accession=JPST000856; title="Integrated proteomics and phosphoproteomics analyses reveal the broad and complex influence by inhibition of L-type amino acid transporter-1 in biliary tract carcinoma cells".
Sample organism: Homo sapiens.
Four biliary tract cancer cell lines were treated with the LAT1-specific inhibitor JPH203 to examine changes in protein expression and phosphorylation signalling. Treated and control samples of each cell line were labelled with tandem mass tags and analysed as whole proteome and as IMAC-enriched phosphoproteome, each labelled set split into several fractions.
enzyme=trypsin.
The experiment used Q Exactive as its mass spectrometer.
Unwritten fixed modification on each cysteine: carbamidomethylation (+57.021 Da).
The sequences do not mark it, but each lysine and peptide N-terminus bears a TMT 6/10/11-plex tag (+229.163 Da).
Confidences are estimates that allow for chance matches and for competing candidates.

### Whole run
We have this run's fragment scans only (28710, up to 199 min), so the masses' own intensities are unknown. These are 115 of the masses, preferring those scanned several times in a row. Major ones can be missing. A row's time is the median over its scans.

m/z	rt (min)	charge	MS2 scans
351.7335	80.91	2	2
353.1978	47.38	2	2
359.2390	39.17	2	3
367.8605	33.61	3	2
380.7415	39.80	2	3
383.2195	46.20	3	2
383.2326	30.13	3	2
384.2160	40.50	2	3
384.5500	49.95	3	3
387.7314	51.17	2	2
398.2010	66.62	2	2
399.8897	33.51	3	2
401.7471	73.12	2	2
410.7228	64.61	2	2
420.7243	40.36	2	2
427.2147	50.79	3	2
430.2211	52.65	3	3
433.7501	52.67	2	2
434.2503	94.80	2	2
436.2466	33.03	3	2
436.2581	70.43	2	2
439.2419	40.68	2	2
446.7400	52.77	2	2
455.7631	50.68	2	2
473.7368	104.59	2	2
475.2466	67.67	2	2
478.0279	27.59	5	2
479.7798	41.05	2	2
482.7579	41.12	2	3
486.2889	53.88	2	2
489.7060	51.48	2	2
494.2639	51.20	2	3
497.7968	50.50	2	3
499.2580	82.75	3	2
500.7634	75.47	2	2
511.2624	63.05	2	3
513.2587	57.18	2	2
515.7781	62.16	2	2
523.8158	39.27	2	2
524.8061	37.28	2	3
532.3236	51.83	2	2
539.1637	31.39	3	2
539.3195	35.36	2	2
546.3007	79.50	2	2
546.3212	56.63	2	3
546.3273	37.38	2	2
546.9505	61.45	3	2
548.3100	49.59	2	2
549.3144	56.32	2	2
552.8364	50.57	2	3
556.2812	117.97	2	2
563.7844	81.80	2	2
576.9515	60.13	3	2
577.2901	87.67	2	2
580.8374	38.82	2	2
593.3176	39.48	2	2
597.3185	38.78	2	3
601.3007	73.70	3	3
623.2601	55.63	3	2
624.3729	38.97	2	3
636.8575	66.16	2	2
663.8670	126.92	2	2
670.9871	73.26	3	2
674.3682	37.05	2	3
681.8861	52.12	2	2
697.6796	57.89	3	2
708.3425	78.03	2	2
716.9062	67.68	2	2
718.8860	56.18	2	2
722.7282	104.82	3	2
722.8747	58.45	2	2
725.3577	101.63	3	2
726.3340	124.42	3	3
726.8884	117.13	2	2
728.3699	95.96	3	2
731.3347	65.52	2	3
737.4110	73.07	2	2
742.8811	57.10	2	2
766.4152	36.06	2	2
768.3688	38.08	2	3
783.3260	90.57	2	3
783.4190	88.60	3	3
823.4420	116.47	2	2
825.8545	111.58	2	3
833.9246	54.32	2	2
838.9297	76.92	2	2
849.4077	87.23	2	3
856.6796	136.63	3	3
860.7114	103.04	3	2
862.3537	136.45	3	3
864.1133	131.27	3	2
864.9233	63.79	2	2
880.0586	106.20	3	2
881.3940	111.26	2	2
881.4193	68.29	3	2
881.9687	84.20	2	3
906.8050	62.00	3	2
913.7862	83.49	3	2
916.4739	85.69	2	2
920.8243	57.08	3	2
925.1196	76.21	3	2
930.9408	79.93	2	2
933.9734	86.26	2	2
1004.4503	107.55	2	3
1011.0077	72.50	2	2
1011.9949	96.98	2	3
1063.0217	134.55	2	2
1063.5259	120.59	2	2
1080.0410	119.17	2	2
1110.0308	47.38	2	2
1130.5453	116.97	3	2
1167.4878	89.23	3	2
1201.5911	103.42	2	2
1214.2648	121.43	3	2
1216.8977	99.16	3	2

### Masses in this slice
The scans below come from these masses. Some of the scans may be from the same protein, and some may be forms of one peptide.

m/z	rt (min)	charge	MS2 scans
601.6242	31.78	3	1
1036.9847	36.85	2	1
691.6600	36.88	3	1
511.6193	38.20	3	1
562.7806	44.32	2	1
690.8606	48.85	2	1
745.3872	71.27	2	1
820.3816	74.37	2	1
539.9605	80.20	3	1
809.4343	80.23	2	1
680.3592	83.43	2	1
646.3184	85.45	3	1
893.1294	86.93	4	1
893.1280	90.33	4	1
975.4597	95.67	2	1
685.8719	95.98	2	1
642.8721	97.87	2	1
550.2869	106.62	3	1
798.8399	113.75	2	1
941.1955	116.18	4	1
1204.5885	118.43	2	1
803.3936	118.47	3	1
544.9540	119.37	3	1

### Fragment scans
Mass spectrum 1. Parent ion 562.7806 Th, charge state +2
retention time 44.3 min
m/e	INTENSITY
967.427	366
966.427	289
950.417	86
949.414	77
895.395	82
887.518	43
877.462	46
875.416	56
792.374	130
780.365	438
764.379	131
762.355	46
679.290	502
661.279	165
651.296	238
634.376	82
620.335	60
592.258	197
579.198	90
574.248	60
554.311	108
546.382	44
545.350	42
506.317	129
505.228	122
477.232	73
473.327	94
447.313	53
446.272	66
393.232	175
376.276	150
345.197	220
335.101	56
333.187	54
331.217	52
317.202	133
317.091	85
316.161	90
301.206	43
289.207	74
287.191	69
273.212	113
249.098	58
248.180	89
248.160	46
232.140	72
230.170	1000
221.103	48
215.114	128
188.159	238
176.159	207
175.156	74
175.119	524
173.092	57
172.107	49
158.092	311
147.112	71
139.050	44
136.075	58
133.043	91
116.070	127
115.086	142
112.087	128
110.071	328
Peptide: DCSSLTGR
Estimated confidence: 0.99
Other possibilities: none
Protein: Death domain-associated protein 6 (DAXX, Q9UER7)
What each peak is: {"R-NH3 immonium": 112.087, "C(cam) immonium": 133.043, "y1-NH3": 158.092, "y1": 175.119, "y2-NH3": 215.114, "intact tag": 230.170, "y2": 232.140, "y3-NH3": 316.161, "internal CSS-H2O": 317.091, "a1": 317.202, "y3": 333.187, "internal CSS": 335.101, "b1": 345.197, "y4": 446.272, "a2": 477.232, "b2": 505.228, "b3-H2O": 574.248, "b3": 592.258, "y6": 620.335, "a4": 651.296, "b4-H2O": 661.279, "b4": 679.290, "y7-H2O": 762.355, "a5": 764.379, "y7": 780.365, "b5": 792.374, "b6-H2O": 875.416}

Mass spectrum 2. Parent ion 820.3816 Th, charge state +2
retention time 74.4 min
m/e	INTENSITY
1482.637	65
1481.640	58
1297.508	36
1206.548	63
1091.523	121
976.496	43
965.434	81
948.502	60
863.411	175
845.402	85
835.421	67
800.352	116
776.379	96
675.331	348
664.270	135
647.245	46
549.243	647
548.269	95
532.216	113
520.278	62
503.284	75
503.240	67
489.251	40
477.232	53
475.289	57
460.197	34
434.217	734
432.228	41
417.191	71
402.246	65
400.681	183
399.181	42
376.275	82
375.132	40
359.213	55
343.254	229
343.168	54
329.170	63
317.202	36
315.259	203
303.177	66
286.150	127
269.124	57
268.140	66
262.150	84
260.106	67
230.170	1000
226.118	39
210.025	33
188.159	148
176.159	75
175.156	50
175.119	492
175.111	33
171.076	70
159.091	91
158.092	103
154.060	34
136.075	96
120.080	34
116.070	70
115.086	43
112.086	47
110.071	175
Peptide: LCGDTSLN(+0.98)N(+0.98)MQR
Estimated confidence: 0.99
Other possibilities: none
Protein: Importin-5 (IPO5, O00410)
What each peak is: {"R-NH3 immonium": 112.086, "y1-NH3": 158.092, "y1": 175.119, "intact tag": 230.170, "internal MQ": 260.106, "y2-NH3": 286.150, "y2": 303.177, "a1": 315.259, "b1": 343.254, "internal N(+0.98)MQ": 375.132, "y3-NH3": 417.191, "y3": 434.217, "a2": 475.289, "b2": 503.284, "y4-NH3": 532.216, "y4": 549.243, "y5-NH3": 647.245, "y5": 664.270, "b4": 675.331, "b5": 776.379, "a6": 835.421, "b6-H2O": 845.402, "b6": 863.411, "a7": 948.502, "y8": 965.434, "b7": 976.496, "b8": 1091.523, "b9": 1206.548, "y11": 1297.508}

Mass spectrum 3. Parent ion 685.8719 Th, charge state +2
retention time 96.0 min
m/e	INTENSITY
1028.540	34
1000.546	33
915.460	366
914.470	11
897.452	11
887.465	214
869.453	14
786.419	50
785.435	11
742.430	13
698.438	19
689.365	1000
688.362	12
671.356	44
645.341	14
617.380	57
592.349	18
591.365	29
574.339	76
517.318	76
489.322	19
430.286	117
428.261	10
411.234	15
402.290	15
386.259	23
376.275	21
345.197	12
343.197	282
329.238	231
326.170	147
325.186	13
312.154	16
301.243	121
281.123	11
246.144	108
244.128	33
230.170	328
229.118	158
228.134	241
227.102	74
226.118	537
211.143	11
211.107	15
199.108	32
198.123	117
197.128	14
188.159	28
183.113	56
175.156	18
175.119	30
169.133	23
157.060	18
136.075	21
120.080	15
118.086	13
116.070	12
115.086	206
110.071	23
Peptide: VTSGDPELPQV
Estimated confidence: 0.99
Other possibilities: none
Protein: Proepiregulin (EREG, O14944)
What each peak is: {"y1": 118.086, "internal PQ-CO": 198.123, "internal PE-CO": 199.108, "internal LP": 211.143, "internal PQ": 226.118, "internal PE": 227.102, "y2-H2O": 228.134, "y2-NH3": 229.118, "intact tag": 230.170, "y2": 246.144, "a1": 301.243, "y3-H2O": 325.186, "y3-NH3": 326.170, "b1": 329.238, "y3": 343.197, "a2": 402.290, "b2": 430.286, "a3": 489.322, "b3": 517.318, "b4": 574.339, "b5-H2O": 671.356, "b5": 689.365, "b6": 786.419, "a7": 887.465, "b7-H2O": 897.452, "b7": 915.460, "a8": 1000.546, "b8": 1028.540}

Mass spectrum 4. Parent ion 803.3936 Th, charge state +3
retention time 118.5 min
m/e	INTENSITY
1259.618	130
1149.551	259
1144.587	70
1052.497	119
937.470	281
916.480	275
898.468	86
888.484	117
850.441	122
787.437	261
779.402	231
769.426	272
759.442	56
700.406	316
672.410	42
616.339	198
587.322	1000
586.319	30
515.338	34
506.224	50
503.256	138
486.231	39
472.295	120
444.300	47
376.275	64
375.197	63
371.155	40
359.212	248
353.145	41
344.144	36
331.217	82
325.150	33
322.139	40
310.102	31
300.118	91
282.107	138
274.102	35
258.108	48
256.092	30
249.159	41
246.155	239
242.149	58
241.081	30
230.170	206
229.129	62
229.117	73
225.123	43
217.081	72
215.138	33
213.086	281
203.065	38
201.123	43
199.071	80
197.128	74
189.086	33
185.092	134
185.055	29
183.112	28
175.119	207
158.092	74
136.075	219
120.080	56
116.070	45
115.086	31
Peptide: ELDLSELDDPDSAYLQEAR
Estimated confidence: 0.99
Other possibilities: none
Protein: Death domain-associated protein 6 (DAXX, Q9UER7)
What each peak is: {"Y immonium": 136.075, "y1-NH3": 158.092, "y1": 175.119, "internal LS-H2O": 183.112, "internal DS-H2O": 185.055, "internal DP-CO": 185.092, "internal SE-CO": 189.086, "internal SE-H2O": 199.071, "internal LS": 201.123, "internal DS": 203.065, "internal DP": 213.086, "internal SE": 217.081, "internal LD": 229.117, "y2-NH3": 229.129, "intact tag": 230.170, "internal LQ": 242.149, "y2": 246.155, "internal DSA-H2O": 256.092, "internal QE": 258.108, "internal DSA": 274.102, "internal PDS-H2O": 282.107, "internal PDS": 300.118, "internal SAY": 322.139, "a1": 331.217, "internal LDD": 344.144, "b1": 359.212, "internal PDSA": 371.155, "y3": 375.197, "a2": 444.300, "b2": 472.295, "y4-NH3": 486.231, "y4": 503.256, "b3": 587.322, "y5": 616.339, "a4": 672.410, "b4": 700.406, "a5": 759.442, "b5-H2O": 769.426, "y6": 779.402, "b5": 787.437, "y7": 850.441, "a6": 888.484, "b6-H2O": 898.468, "b6": 916.480, "y8": 937.470, "y9": 1052.497, "b8": 1144.587, "y10": 1149.551, "b9": 1259.618}

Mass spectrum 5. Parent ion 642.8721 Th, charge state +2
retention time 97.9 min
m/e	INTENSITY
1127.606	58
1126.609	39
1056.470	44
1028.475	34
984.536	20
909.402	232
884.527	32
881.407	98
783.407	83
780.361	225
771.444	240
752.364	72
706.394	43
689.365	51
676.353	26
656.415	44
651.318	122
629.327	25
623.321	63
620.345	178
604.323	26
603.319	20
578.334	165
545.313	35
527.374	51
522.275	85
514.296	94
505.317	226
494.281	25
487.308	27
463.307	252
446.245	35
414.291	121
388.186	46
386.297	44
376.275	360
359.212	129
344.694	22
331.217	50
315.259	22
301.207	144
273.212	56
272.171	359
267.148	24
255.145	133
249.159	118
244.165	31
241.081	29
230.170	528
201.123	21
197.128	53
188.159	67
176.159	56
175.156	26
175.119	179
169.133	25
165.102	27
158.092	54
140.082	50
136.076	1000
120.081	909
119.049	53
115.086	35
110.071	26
Peptide: AIIEDLEPR
Estimated confidence: 0.99
Other possibilities: none
Protein: Protein Hook homolog 3 (HOOK3, Q86VS8)
What each peak is: {"y1-NH3": 158.092, "y1": 175.119, "intact tag": 230.170, "y2-NH3": 255.145, "y2": 272.171, "a1": 273.212, "b1": 301.207, "a2": 386.297, "b2": 414.291, "y4": 514.296, "b3": 527.374, "y5": 629.327, "b4": 656.415, "b5": 771.444, "b6": 884.527, "y8": 984.536}

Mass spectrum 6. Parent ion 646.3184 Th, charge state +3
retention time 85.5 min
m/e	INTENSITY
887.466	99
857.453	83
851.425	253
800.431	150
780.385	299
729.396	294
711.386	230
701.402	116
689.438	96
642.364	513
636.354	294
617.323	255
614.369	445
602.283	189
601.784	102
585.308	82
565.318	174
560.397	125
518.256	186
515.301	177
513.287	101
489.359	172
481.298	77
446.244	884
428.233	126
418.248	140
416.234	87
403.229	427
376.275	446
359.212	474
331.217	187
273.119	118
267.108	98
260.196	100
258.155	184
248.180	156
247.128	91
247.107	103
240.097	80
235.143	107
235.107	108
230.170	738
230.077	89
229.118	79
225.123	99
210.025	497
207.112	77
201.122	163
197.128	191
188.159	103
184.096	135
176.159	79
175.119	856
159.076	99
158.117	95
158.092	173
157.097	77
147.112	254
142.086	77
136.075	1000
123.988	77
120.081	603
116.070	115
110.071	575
Peptide: ESPVSAGNDAYVDLDR
Estimated confidence: 0.99
Other possibilities: none
Protein: Protein Hook homolog 3 (HOOK3, Q86VS8)
What each peak is: {"Y immonium": 136.075, "y1-NH3": 158.092, "internal SA": 159.076, "y1": 175.119, "internal PV": 197.128, "internal DL-CO": 201.122, "internal AY-CO": 207.112, "internal DL": 229.118, "internal ND": 230.077, "intact tag": 230.170, "internal AY": 235.107, "y2-NH3": 273.119, "a1": 331.217, "b1": 359.212, "y3": 403.229, "a2": 418.248, "b2-H2O": 428.233, "b2": 446.244, "a3": 515.301, "y4": 518.256, "a4": 614.369, "y5": 617.323, "b4": 642.364, "a5": 701.402, "b5-H2O": 711.386, "b5": 729.396, "y6": 780.385, "b6": 800.431, "y7": 851.425, "b7": 857.453}

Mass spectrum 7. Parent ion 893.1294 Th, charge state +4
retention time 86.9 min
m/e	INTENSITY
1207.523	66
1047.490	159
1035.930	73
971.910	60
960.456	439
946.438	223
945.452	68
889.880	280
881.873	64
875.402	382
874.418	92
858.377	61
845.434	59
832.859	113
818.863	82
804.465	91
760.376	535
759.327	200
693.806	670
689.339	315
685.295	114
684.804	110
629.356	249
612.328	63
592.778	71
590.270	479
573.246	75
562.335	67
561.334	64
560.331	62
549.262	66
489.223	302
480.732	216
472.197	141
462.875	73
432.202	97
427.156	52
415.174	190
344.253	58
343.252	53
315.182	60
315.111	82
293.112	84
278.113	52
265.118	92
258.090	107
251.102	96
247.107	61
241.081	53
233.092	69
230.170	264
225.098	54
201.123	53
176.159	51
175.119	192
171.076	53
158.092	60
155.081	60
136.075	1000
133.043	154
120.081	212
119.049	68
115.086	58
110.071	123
Peptide: RQDSEDHSSDMFNYEEYCTAN(+0.98)AVTGPCR
Estimated confidence: 0.98
Other possibilities: none
Protein: Kunitz-type protease inhibitor 2 (SPINT2, O43291)
What each peak is: {"H immonium": 110.071, "F immonium": 120.081, "C(cam) immonium": 133.043, "Y immonium": 136.075, "internal GP": 155.081, "y1-NH3": 158.092, "y1": 175.119, "internal VT": 201.123, "internal HS": 225.098, "intact tag": 230.170, "internal PC": 258.090, "internal YE-CO": 265.118, "internal NY": 278.113, "internal YE": 293.112, "internal GPC": 315.111, "b3++": 315.182, "y3-NH3": 415.174, "internal DHSS": 427.156, "y3": 432.202, "b10+++": 462.875, "y4-NH3": 472.197, "b6++": 480.732, "y4": 489.223, "b7++": 549.262, "y5-NH3": 573.246, "y5": 590.270, "b8++": 592.778, "b3-NH3": 612.328, "b3": 629.356, "b10-H2O++": 684.804, "b10-NH3++": 685.295, "y6": 689.339, "b10++": 693.806, "b11++": 759.327, "y7": 760.376, "b12++": 832.859, "b5": 845.434, "y8-NH3": 858.377, "y8": 875.402, "b13++": 889.880, "y9": 946.438, "b6": 960.456, "b15++": 1035.930, "y10": 1047.490, "y11": 1207.523}

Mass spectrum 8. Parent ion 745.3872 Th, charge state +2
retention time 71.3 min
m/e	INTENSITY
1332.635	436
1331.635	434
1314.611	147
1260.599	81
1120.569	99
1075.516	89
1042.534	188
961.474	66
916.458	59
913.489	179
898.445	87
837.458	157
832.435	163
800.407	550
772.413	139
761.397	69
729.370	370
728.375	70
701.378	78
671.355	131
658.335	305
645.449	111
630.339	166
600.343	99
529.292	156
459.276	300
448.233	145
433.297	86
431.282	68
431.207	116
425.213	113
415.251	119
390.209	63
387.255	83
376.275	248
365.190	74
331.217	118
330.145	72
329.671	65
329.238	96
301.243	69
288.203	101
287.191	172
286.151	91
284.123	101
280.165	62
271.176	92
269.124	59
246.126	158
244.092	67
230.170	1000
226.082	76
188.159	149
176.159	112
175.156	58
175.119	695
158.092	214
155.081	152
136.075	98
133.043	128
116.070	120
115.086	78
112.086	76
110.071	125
Peptide: GQNEAALECLR
Estimated confidence: 0.99
Other possibilities: none
Protein: Interferon-induced protein with tetratricopeptide repeats 2 (IFIT2, P09913)
What each peak is: {"R-NH3 immonium": 112.086, "C(cam) immonium": 133.043, "y1-NH3": 158.092, "y1": 175.119, "intact tag": 230.170, "y2-NH3": 271.176, "b1": 287.191, "y2": 288.203, "a2": 387.255, "b2": 415.251, "y3-NH3": 431.207, "y3": 448.233, "b3": 529.292, "a4": 630.339, "b4": 658.335, "a5": 701.378, "b5": 729.370, "y6": 761.397, "a6": 772.413, "b6": 800.407, "y7": 832.435, "b7": 913.489, "y8": 961.474, "b8": 1042.534, "y9": 1075.516}

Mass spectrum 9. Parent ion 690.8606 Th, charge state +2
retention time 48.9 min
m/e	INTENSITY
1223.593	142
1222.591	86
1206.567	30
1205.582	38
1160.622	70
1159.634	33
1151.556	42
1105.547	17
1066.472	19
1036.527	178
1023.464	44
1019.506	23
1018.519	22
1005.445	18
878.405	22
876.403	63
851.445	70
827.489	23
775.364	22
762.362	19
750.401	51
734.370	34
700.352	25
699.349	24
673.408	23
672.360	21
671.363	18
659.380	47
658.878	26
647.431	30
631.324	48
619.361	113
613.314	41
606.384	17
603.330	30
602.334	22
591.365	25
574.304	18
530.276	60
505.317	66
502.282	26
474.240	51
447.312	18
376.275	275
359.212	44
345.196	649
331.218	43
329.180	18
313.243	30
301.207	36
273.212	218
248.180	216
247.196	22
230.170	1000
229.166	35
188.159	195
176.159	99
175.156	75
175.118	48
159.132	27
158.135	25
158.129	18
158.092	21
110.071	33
Peptide: N(+0.98)GQTMNEK
Estimated confidence: 0.99
Other possibilities: none
Protein: Protein mono-ADP-ribosyltransferase PARP14 (PARP14, Q460N5)
What each peak is: {"intact tag": 230.170, "b1": 345.196, "y1": 376.275, "a3": 502.282, "y2": 505.317, "b3": 530.276, "y3-NH3": 602.334, "a4": 603.330, "b4-H2O": 613.314, "y3": 619.361, "b4": 631.324, "a5": 734.370, "y4": 750.401, "b5": 762.362, "y5": 851.445, "b6": 876.403, "b7": 1005.445, "y7-H2O": 1018.519, "y7-NH3": 1019.506, "y7": 1036.527}

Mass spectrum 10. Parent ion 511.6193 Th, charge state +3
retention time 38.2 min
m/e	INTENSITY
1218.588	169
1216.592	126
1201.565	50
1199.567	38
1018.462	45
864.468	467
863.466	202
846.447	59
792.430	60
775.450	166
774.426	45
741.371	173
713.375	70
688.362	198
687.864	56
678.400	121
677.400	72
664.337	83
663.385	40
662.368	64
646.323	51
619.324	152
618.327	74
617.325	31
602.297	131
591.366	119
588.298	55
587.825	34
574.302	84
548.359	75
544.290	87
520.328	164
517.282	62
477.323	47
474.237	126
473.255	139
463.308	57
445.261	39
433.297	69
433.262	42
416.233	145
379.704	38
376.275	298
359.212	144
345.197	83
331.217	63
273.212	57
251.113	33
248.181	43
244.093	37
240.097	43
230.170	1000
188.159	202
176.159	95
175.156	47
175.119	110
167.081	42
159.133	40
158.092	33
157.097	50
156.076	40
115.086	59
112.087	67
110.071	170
Peptide: ENERPSAGSK
Estimated confidence: 0.99
Other possibilities: none
Protein: Signal recognition particle subunit SRP68 (SRP68, Q9UHB9)
What each peak is: {"R-NH3 immonium": 112.087, "intact tag": 230.170, "a1": 331.217, "b1": 359.212, "y1": 376.275, "b4++": 379.704, "a2": 445.261, "y2": 463.308, "b2": 473.255, "y3": 520.328, "a3": 574.302, "y9++": 587.825, "y4": 591.366, "b3": 602.297, "y5": 678.400, "b4-NH3": 741.371, "y6": 775.450}

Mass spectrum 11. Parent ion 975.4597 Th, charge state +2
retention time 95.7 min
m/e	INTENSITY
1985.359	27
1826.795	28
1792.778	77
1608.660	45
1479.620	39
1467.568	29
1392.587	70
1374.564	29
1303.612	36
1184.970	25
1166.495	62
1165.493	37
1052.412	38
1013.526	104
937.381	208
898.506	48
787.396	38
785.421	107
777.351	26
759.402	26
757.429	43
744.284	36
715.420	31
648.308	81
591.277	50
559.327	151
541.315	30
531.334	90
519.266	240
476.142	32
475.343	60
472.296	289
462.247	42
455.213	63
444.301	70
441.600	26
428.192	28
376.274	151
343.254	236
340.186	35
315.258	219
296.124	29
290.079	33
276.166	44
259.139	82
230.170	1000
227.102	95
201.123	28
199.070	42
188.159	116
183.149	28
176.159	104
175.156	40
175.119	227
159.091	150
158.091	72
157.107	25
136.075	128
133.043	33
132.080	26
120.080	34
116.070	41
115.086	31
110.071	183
Peptide: IESPELDCEEGWTR
Estimated confidence: 0.99
Other possibilities: none
Protein: Interferon-induced protein with tetratricopeptide repeats 2 (IFIT2, P09913)
What each peak is: {"C(cam) immonium": 133.043, "y1-H2O": 157.107, "y1-NH3": 158.091, "W immonium": 159.091, "y1": 175.119, "internal PE": 227.102, "intact tag": 230.170, "y2-NH3": 259.139, "y2": 276.166, "internal CE": 290.079, "a1": 315.258, "internal PEL": 340.186, "b1": 343.254, "a2": 444.301, "internal PELD": 455.213, "y3": 462.247, "b2": 472.296, "internal CEEG": 476.142, "y4": 519.266, "a3": 531.334, "b3-H2O": 541.315, "b3": 559.327, "y5": 648.308, "internal PELDCE": 744.284, "a5": 757.429, "y6": 777.351, "b5": 785.421, "b6": 898.506, "y7": 937.381, "b7": 1013.526, "y8": 1052.412, "y9": 1165.493, "y11-NH3": 1374.564}

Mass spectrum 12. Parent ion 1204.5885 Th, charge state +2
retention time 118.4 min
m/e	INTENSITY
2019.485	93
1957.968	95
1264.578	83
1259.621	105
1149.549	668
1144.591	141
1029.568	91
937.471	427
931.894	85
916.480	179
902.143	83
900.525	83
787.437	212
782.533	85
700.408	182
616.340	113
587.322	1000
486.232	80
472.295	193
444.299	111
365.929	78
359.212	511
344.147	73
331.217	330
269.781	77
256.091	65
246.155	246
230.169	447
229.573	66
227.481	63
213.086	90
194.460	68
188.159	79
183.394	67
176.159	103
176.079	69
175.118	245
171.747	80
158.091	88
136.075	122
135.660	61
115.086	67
The same neutral mass as scan 4, at another charge and at about the same time. Recurring here: scan 4's b6, b8, b9, y1, y2, y5, y8 and y10.
Peptide: ELDLSELDDPDSAYLQEAR
Estimated confidence: 0.99
Other possibilities: none
Protein: Death domain-associated protein 6 (DAXX, Q9UER7)
What each peak is: {"Y immonium": 136.075, "y1-NH3": 158.091, "y1": 175.118, "internal DP": 213.086, "intact tag": 230.169, "y2": 246.155, "a1": 331.217, "internal LDD": 344.147, "b1": 359.212, "a2": 444.299, "b2": 472.295, "y4-NH3": 486.232, "b3": 587.322, "y5": 616.340, "b4": 700.408, "b5": 787.437, "b6": 916.480, "y8": 937.471, "b7": 1029.568, "b8": 1144.591, "y10": 1149.549, "b9": 1259.621, "y11": 1264.578}

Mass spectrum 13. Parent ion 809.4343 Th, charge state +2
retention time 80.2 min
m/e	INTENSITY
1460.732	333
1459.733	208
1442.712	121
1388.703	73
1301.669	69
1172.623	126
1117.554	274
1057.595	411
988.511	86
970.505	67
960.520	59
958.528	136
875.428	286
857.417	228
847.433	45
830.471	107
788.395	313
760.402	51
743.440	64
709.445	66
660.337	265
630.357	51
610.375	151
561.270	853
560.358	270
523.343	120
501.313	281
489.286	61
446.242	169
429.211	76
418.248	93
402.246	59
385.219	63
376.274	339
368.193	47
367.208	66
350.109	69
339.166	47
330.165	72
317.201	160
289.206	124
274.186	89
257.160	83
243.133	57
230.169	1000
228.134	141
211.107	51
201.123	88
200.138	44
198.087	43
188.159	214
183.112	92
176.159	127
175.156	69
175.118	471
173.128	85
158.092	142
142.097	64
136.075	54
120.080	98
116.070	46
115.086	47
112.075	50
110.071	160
Peptide: SEDVQSIEVQVR
Estimated confidence: 0.99
Other possibilities: none
Protein: Protein mono-ADP-ribosyltransferase PARP14 (PARP14, Q460N5)
What each peak is: {"y1-NH3": 158.092, "internal SI-CO": 173.128, "y1": 175.118, "internal SI-H2O": 183.112, "internal VQ-CO": 200.138, "internal SI": 201.123, "internal VQ": 228.134, "intact tag": 230.169, "internal IE": 243.133, "y2-NH3": 257.160, "y2": 274.186, "a1": 289.206, "b1": 317.201, "internal SIE": 330.165, "y3-NH3": 385.219, "y3": 402.246, "a2": 418.248, "b2": 446.242, "y4": 501.313, "b3": 561.270, "y5": 630.357, "b4": 660.337, "y6": 743.440, "a5": 760.402, "b5": 788.395, "y7": 830.471, "a6": 847.433, "b6-H2O": 857.417, "b6": 875.428, "y8": 958.528, "a7": 960.520, "b7-H2O": 970.505, "b7": 988.511, "y9": 1057.595, "b8": 1117.554, "y10": 1172.623, "y11": 1301.669}

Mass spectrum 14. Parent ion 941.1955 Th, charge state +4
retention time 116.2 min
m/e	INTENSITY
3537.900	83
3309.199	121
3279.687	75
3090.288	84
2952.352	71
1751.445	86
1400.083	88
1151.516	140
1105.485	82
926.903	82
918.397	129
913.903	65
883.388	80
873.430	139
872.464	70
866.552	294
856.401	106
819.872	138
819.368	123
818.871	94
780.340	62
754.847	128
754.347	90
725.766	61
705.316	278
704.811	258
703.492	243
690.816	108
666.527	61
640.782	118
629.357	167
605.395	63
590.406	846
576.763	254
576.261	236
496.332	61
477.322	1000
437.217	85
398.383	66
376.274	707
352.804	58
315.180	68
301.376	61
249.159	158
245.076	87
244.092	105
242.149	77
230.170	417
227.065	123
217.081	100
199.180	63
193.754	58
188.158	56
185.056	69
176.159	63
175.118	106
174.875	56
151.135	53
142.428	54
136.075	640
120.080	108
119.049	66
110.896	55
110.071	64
Peptide: RQDEDYDEQVEESLQDEDDNDVYILTK
Estimated confidence: 0.99
Other possibilities: none
Protein: Importin-5 (IPO5, O00410)
What each peak is: {"Y immonium": 136.075, "internal ES": 217.081, "internal DE-H2O": 227.065, "intact tag": 230.170, "internal LQ": 242.149, "internal QD": 244.092, "internal DE": 245.076, "b3++": 315.180, "y1": 376.274, "b5++": 437.217, "y2": 477.322, "b7++": 576.261, "b7++ isotope": 576.763, "y3": 590.406, "b3": 629.357, "b8++": 640.782, "y4": 703.492, "b9++": 704.811, "b9++ isotope": 705.316, "b10++": 754.347, "b10++ isotope": 754.847, "b11++": 818.871, "b11++ isotope": 819.368, "b11++ 2nd isotope": 819.872, "b5-NH3": 856.401, "y5": 866.552, "b5": 873.430, "b12++": 883.388, "b13-NH3++": 918.397, "b13++": 926.903, "b7": 1151.516}

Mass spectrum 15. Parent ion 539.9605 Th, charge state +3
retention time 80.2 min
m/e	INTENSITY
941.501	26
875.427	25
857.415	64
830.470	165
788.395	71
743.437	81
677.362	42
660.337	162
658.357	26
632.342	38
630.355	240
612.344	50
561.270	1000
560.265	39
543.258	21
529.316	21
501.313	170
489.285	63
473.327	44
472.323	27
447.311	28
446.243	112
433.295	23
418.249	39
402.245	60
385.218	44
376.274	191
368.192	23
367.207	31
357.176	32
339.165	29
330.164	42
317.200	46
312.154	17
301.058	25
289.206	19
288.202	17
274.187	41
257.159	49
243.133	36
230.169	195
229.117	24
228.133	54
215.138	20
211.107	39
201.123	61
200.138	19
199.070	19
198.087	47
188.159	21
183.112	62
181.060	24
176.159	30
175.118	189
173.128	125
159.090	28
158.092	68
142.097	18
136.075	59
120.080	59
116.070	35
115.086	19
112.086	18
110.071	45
Same neutral mass as scan 13, at another charge and at about the same time. Recurring here: that scan's b6, y1, y2, y3, y4, y5, y6 and y7.
Peptide: SEDVQSIEVQVR
Estimated confidence: 0.99
Other possibilities: none
Protein: Protein mono-ADP-ribosyltransferase PARP14 (PARP14, Q460N5)
What each peak is: {"R-NH3 immonium": 112.086, "y1-NH3": 158.092, "internal SI-CO": 173.128, "y1": 175.118, "internal SI-H2O": 183.112, "internal VQ-CO": 200.138, "internal SI": 201.123, "internal EV-H2O": 211.107, "internal IE-CO": 215.138, "internal VQ": 228.133, "internal EV": 229.117, "intact tag": 230.169, "internal IE": 243.133, "y2-NH3": 257.159, "y2": 274.187, "a1": 289.206, "internal SIE-H2O": 312.154, "b1": 317.200, "internal SIE": 330.164, "internal EVQ-H2O": 339.165, "internal EVQ": 357.176, "y3-NH3": 385.218, "y3": 402.245, "a2": 418.249, "b2": 446.243, "y4": 501.313, "b3-H2O": 543.258, "b3": 561.270, "y5-H2O": 612.344, "y5": 630.355, "a4": 632.342, "b4": 660.337, "y6": 743.437, "b5": 788.395, "y7": 830.470, "b6-H2O": 857.415, "b6": 875.427, "y8-NH3": 941.501}

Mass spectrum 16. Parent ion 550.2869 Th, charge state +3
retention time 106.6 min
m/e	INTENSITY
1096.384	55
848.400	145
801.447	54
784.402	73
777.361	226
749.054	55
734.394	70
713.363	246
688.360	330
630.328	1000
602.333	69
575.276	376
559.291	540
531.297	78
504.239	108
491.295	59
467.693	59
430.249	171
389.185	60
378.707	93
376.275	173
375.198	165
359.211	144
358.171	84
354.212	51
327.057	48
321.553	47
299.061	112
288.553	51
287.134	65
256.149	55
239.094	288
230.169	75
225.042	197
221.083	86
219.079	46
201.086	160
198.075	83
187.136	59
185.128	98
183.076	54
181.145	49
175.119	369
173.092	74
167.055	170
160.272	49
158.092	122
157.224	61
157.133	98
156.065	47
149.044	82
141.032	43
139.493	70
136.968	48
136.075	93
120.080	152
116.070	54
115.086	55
Peptide: EAEAM(+15.99)ALLAEAER
Estimated confidence: 0.99
Other possibilities: none
Protein: Alpha-soluble NSF attachment protein (NAPA, P54920)
What each peak is: {"internal AL-CO": 157.133, "y1-NH3": 158.092, "internal AE-CO": 173.092, "y1": 175.119, "internal AE-H2O": 183.076, "internal AL": 185.128, "internal AE": 201.086, "internal AM(+15.99)": 219.079, "intact tag": 230.169, "y2-NH3": 287.134, "y3-NH3": 358.171, "b1": 359.211, "y3": 375.198, "b2": 430.249, "y4": 504.239, "a3": 531.297, "b3": 559.291, "y5": 575.276, "a4": 602.333, "b4": 630.328, "y6": 688.360, "b5-CH4SO": 713.363, "b5": 777.361, "b6-CH4SO": 784.402, "y7": 801.447, "b6": 848.400}

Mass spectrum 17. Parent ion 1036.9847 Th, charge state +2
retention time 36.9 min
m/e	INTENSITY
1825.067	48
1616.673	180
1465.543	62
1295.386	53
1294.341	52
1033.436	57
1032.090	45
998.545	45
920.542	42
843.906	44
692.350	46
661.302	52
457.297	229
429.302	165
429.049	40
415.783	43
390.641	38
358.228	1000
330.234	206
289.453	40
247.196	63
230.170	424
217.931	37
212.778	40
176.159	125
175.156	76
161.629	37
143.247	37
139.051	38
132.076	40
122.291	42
Peptide: QVPGGGGGGGSGGGGGSGGGGSGGGR
Estimated confidence: 0.60
Other possibilities: anything else, 0.40
Protein: Signal recognition particle subunit SRP68 (SRP68, Q9UHB9), if the peptide is right
What each peak is: {"intact tag": 230.170, "a1": 330.234, "b1": 358.228, "a2": 429.302, "b2": 457.297, "y9": 661.302, "y15": 1033.436, "y24": 1616.673}

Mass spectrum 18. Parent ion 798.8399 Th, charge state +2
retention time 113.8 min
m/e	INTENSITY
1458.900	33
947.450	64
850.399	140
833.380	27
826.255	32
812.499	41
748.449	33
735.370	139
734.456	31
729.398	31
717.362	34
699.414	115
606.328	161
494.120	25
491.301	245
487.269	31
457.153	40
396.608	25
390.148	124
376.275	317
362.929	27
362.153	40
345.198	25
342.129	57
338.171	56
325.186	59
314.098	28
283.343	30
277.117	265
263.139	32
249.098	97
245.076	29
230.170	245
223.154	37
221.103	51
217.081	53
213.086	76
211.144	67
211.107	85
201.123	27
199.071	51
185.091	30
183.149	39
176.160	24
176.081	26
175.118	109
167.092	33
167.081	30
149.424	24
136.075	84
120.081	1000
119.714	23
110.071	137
Peptide: no reliable match

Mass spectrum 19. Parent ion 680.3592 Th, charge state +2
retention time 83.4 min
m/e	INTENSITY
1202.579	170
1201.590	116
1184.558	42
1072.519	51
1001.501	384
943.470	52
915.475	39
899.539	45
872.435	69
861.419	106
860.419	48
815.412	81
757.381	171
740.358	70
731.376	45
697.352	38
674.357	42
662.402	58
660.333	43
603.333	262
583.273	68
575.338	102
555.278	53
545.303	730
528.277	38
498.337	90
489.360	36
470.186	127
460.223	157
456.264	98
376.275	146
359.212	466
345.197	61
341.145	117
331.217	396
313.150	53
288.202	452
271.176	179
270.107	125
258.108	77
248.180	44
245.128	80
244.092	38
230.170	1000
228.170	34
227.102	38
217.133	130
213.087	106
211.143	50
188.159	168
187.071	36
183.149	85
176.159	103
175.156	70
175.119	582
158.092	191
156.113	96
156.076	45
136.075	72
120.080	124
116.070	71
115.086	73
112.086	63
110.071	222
Peptide: EPFPDGAELR
Estimated confidence: 0.99
Other possibilities: none
Protein: E3 ubiquitin-protein ligase TRIM65 (TRIM65, Q6PJ69)
What each peak is: {"R-NH3 immonium": 112.086, "F immonium": 120.080, "y1-NH3": 158.092, "y1": 175.119, "internal PD": 213.087, "internal PF-CO": 217.133, "intact tag": 230.170, "internal DGA": 244.092, "internal PF": 245.128, "internal GAE": 258.108, "internal PDG": 270.107, "y2-NH3": 271.176, "y2": 288.202, "a1": 331.217, "internal PDGA": 341.145, "b1": 359.212, "b2": 456.264, "internal PDGAE": 470.186, "y5-NH3": 528.277, "y5": 545.303, "a3": 575.338, "internal PDGAEL": 583.273, "b3": 603.333, "y6": 660.333, "y7-NH3": 740.358, "y7": 757.381, "b5": 815.412, "b6": 872.435, "a7": 915.475, "b7": 943.470, "y9": 1001.501, "b8": 1072.519}
Probably mixed in: DDITGEPLIR (2+), giving b2 460.223, y4 498.337, b4 674.357, b5 731.376, b6 860.419

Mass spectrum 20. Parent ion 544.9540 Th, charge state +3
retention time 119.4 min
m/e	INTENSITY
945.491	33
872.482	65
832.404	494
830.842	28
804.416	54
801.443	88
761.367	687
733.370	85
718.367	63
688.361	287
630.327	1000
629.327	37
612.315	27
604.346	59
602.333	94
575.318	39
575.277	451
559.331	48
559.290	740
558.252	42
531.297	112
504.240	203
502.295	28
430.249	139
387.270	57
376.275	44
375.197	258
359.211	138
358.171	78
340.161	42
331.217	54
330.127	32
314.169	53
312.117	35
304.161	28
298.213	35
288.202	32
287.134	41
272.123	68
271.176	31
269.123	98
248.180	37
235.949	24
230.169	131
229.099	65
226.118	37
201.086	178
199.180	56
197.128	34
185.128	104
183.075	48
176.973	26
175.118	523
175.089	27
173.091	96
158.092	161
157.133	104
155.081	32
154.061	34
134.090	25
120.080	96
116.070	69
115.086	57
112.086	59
Relative to scan 16, the neutral mass is about 16.00 Da lighter. The peaks in common include scan 16's b3, b4, y1, y3, y4, y5, y6 and y7. Moved by the same mass: scan 16's b5 to 761.367, b6 to 832.404.
Peptide: EAEAMALLAEAER
Estimated confidence: 0.99
Other possibilities: none
Protein: Alpha-soluble NSF attachment protein (NAPA, P54920)
What each peak is: {"R-NH3 immonium": 112.086, "internal AL-CO": 157.133, "y1-NH3": 158.092, "internal AE-CO": 173.091, "y1": 175.118, "internal AE-H2O": 183.075, "internal AL": 185.128, "internal AE": 201.086, "intact tag": 230.169, "internal AEA": 272.123, "y2-NH3": 287.134, "internal ALL": 298.213, "y2": 304.161, "internal EAE-H2O": 312.117, "internal LAE": 314.169, "internal EAE": 330.127, "a1": 331.217, "y3-NH3": 358.171, "b1": 359.211, "y3": 375.197, "b2": 430.249, "y4": 504.240, "a3": 531.297, "y5-NH3": 558.252, "b3": 559.290, "y5": 575.277, "a4": 602.333, "b4-H2O": 612.315, "b4": 630.327, "y6": 688.361, "a5": 733.370, "b5": 761.367, "y7": 801.443, "b6": 832.404, "y8": 872.482, "b7": 945.491}

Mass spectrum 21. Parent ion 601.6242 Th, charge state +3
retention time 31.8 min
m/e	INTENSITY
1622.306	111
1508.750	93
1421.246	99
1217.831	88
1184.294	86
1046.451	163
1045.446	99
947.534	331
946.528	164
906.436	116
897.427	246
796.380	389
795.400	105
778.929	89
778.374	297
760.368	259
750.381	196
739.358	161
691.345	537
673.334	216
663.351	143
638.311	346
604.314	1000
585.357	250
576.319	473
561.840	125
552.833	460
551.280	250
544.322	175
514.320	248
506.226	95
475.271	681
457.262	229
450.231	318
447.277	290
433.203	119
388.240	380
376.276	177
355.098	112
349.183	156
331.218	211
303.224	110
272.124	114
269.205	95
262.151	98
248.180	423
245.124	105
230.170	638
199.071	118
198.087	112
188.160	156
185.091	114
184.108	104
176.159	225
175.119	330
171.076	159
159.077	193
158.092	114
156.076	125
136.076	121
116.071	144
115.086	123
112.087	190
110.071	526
Peptide: TGSESSQTGTSTTSSR
Estimated confidence: 0.99
Other possibilities: none
Protein: Eukaryotic translation initiation factor 4B (EIF4B, P23588)
What each peak is: {"R-NH3 immonium": 112.087, "y1-NH3": 158.092, "internal TG": 159.077, "y1": 175.119, "intact tag": 230.170, "y2-NH3": 245.124, "y2": 262.151, "a1": 303.224, "b1": 331.218, "y3": 349.183, "b2": 388.240, "y4-NH3": 433.203, "a3": 447.277, "y4": 450.231, "b3-H2O": 457.262, "b3": 475.271, "y5": 551.280, "a4": 576.319, "b4": 604.314, "y6": 638.311, "a5": 663.351, "b5-H2O": 673.334, "b5": 691.345, "y7": 739.358, "a6": 750.381, "b6-H2O": 760.368, "b6": 778.374, "y8": 796.380, "y9": 897.427, "b7": 906.436}

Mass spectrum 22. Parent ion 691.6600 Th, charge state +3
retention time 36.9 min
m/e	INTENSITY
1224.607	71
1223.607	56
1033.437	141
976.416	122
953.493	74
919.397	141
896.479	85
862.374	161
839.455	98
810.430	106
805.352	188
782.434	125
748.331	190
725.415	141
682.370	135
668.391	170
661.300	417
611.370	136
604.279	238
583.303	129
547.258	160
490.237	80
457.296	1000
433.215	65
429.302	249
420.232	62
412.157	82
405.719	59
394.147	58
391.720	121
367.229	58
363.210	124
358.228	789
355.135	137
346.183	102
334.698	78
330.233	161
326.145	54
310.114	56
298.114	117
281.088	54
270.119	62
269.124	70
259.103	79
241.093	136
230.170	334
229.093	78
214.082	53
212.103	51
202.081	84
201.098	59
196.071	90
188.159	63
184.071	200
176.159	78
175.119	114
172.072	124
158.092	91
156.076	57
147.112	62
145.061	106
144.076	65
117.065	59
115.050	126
Peptide: QVPGGGGGGGSGGGGGSGGGGSGGGR
Estimated confidence: 0.99
Other possibilities: none
Protein: Signal recognition particle subunit SRP68 (SRP68, Q9UHB9)
What each peak is: {"internal GG": 115.050, "internal GS-CO": 117.065, "internal GS": 145.061, "y1-NH3": 158.092, "internal GGG": 172.072, "y1": 175.119, "internal GGS-H2O": 184.071, "internal GGS": 202.081, "internal PGG": 212.103, "internal GGGG": 229.093, "intact tag": 230.170, "internal GGGS": 259.103, "internal PGGG": 269.124, "internal PGGGG": 326.145, "a1": 330.233, "y4": 346.183, "b1": 358.228, "a2": 429.302, "y5": 433.215, "b2": 457.296, "y6": 490.237, "y7": 547.258, "y8": 604.279, "b4": 611.370, "y9": 661.300, "b5": 668.391, "b6": 725.415, "y10": 748.331, "b7": 782.434, "y11": 805.352, "b8": 839.455, "y12": 862.374, "b9": 896.479, "y13": 919.397, "b10": 953.493, "y14": 976.416, "y15": 1033.437}

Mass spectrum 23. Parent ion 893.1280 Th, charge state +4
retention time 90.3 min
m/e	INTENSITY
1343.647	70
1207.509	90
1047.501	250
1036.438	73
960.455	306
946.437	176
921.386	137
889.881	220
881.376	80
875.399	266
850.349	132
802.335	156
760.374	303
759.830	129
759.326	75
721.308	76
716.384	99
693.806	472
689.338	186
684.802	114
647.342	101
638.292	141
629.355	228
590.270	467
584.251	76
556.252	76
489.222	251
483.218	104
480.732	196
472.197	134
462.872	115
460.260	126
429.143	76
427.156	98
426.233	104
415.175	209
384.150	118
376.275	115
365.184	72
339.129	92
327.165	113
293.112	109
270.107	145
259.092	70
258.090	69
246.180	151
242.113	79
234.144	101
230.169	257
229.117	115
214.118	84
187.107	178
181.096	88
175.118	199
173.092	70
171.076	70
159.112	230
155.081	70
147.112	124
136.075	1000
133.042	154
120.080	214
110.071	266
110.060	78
The same precursor as scan 7, but 3 min later. The peaks in common include that scan's y1, y4, y5, y6, y7, y8, y9 and y11.
Peptide: RQDSEDHSSDMFNYEEYCTAN(+0.98)AVTGPCR
Estimated confidence: 0.99
Other possibilities: none
Protein: Kunitz-type protease inhibitor 2 (SPINT2, O43291)
What each peak is: {"H immonium": 110.071, "F immonium": 120.080, "C(cam) immonium": 133.042, "Y immonium": 136.075, "internal GP": 155.081, "internal TA": 173.092, "y1": 175.118, "intact tag": 230.169, "internal PC": 258.090, "internal EE": 259.092, "internal YE": 293.112, "y3-NH3": 415.175, "internal DHSS": 427.156, "b10+++": 462.872, "y4-NH3": 472.197, "b6++": 480.732, "y4": 489.222, "y5": 590.270, "b3": 629.355, "b10-H2O++": 684.802, "y6": 689.338, "b10++": 693.806, "b4": 716.384, "b11++": 759.326, "b11++ isotope": 759.830, "y7": 760.374, "y8": 875.399, "b13++": 889.881, "y9": 946.437, "b6": 960.455, "y11": 1207.509}

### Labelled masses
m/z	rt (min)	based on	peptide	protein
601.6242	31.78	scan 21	TGSESSQTGTSTTSSR	EIF4B
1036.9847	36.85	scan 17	QVPGGGGGGGSGGGGGSGGGGSGGGR (uncertain)	SRP68, if the peptide is right
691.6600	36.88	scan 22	QVPGGGGGGGSGGGGGSGGGGSGGGR	SRP68
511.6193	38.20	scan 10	ENERPSAGSK	SRP68
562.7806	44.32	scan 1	DCSSLTGR	DAXX
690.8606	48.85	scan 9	N(+0.98)GQTMNEK	PARP14
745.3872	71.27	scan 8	GQNEAALECLR	IFIT2
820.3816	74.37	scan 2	LCGDTSLN(+0.98)N(+0.98)MQR	IPO5
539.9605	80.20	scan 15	SEDVQSIEVQVR	PARP14
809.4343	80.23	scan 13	SEDVQSIEVQVR	PARP14
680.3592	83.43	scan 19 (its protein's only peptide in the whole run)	EPFPDGAELR	TRIM65 (rests on one peptide)
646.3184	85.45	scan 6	ESPVSAGNDAYVDLDR	HOOK3
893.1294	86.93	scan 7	RQDSEDHSSDMFNYEEYCTAN(+0.98)AVTGPCR	SPINT2
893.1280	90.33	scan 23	RQDSEDHSSDMFNYEEYCTAN(+0.98)AVTGPCR	SPINT2
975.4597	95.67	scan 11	IESPELDCEEGWTR	IFIT2
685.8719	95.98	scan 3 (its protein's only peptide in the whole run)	VTSGDPELPQV	EREG (rests on one peptide)
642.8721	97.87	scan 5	AIIEDLEPR	HOOK3
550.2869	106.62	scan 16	EAEAM(+15.99)ALLAEAER	NAPA
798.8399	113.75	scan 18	unlabelled	-
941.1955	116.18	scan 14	RQDEDYDEQVEESLQDEDDNDVYILTK	IPO5
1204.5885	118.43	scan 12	ELDLSELDDPDSAYLQEAR	DAXX
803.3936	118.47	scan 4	ELDLSELDDPDSAYLQEAR	DAXX
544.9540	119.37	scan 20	EAEAMALLAEAER	NAPA

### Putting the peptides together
- Scans 1, 4 and 12: 2 peptides of Death domain-associated protein 6 (DAXX, Q9UER7). These scans cover residues 209-227 and 244-251 of its 740 residues.
- Scans 2 and 14: 2 peptides of Importin-5 (IPO5, O00410). These scans cover residues 265-276 and 815-841 of its 1097 residues.
- Scans 5 and 6: 2 peptides of Protein Hook homolog 3 (HOOK3, Q86VS8). These scans cover residues 161-176 and 567-575 of its 718 residues.
- Scans 8 and 11: 2 peptides of Interferon-induced protein with tetratricopeptide repeats 2 (IFIT2, P09913). These scans cover residues 65-75 and 133-146 of its 472 residues.
- Scans 9, 13 and 15: 2 peptides of Protein mono-ADP-ribosyltransferase PARP14 (PARP14, Q460N5). These scans cover residues 439-450 and 1671-1678 of its 1801 residues.
- Scans 10 and 22: 2 peptides of Signal recognition particle subunit SRP68 (SRP68, Q9UHB9). These scans cover residues 6-31 and 40-49 of its 627 residues. Scan 17 may belong here too.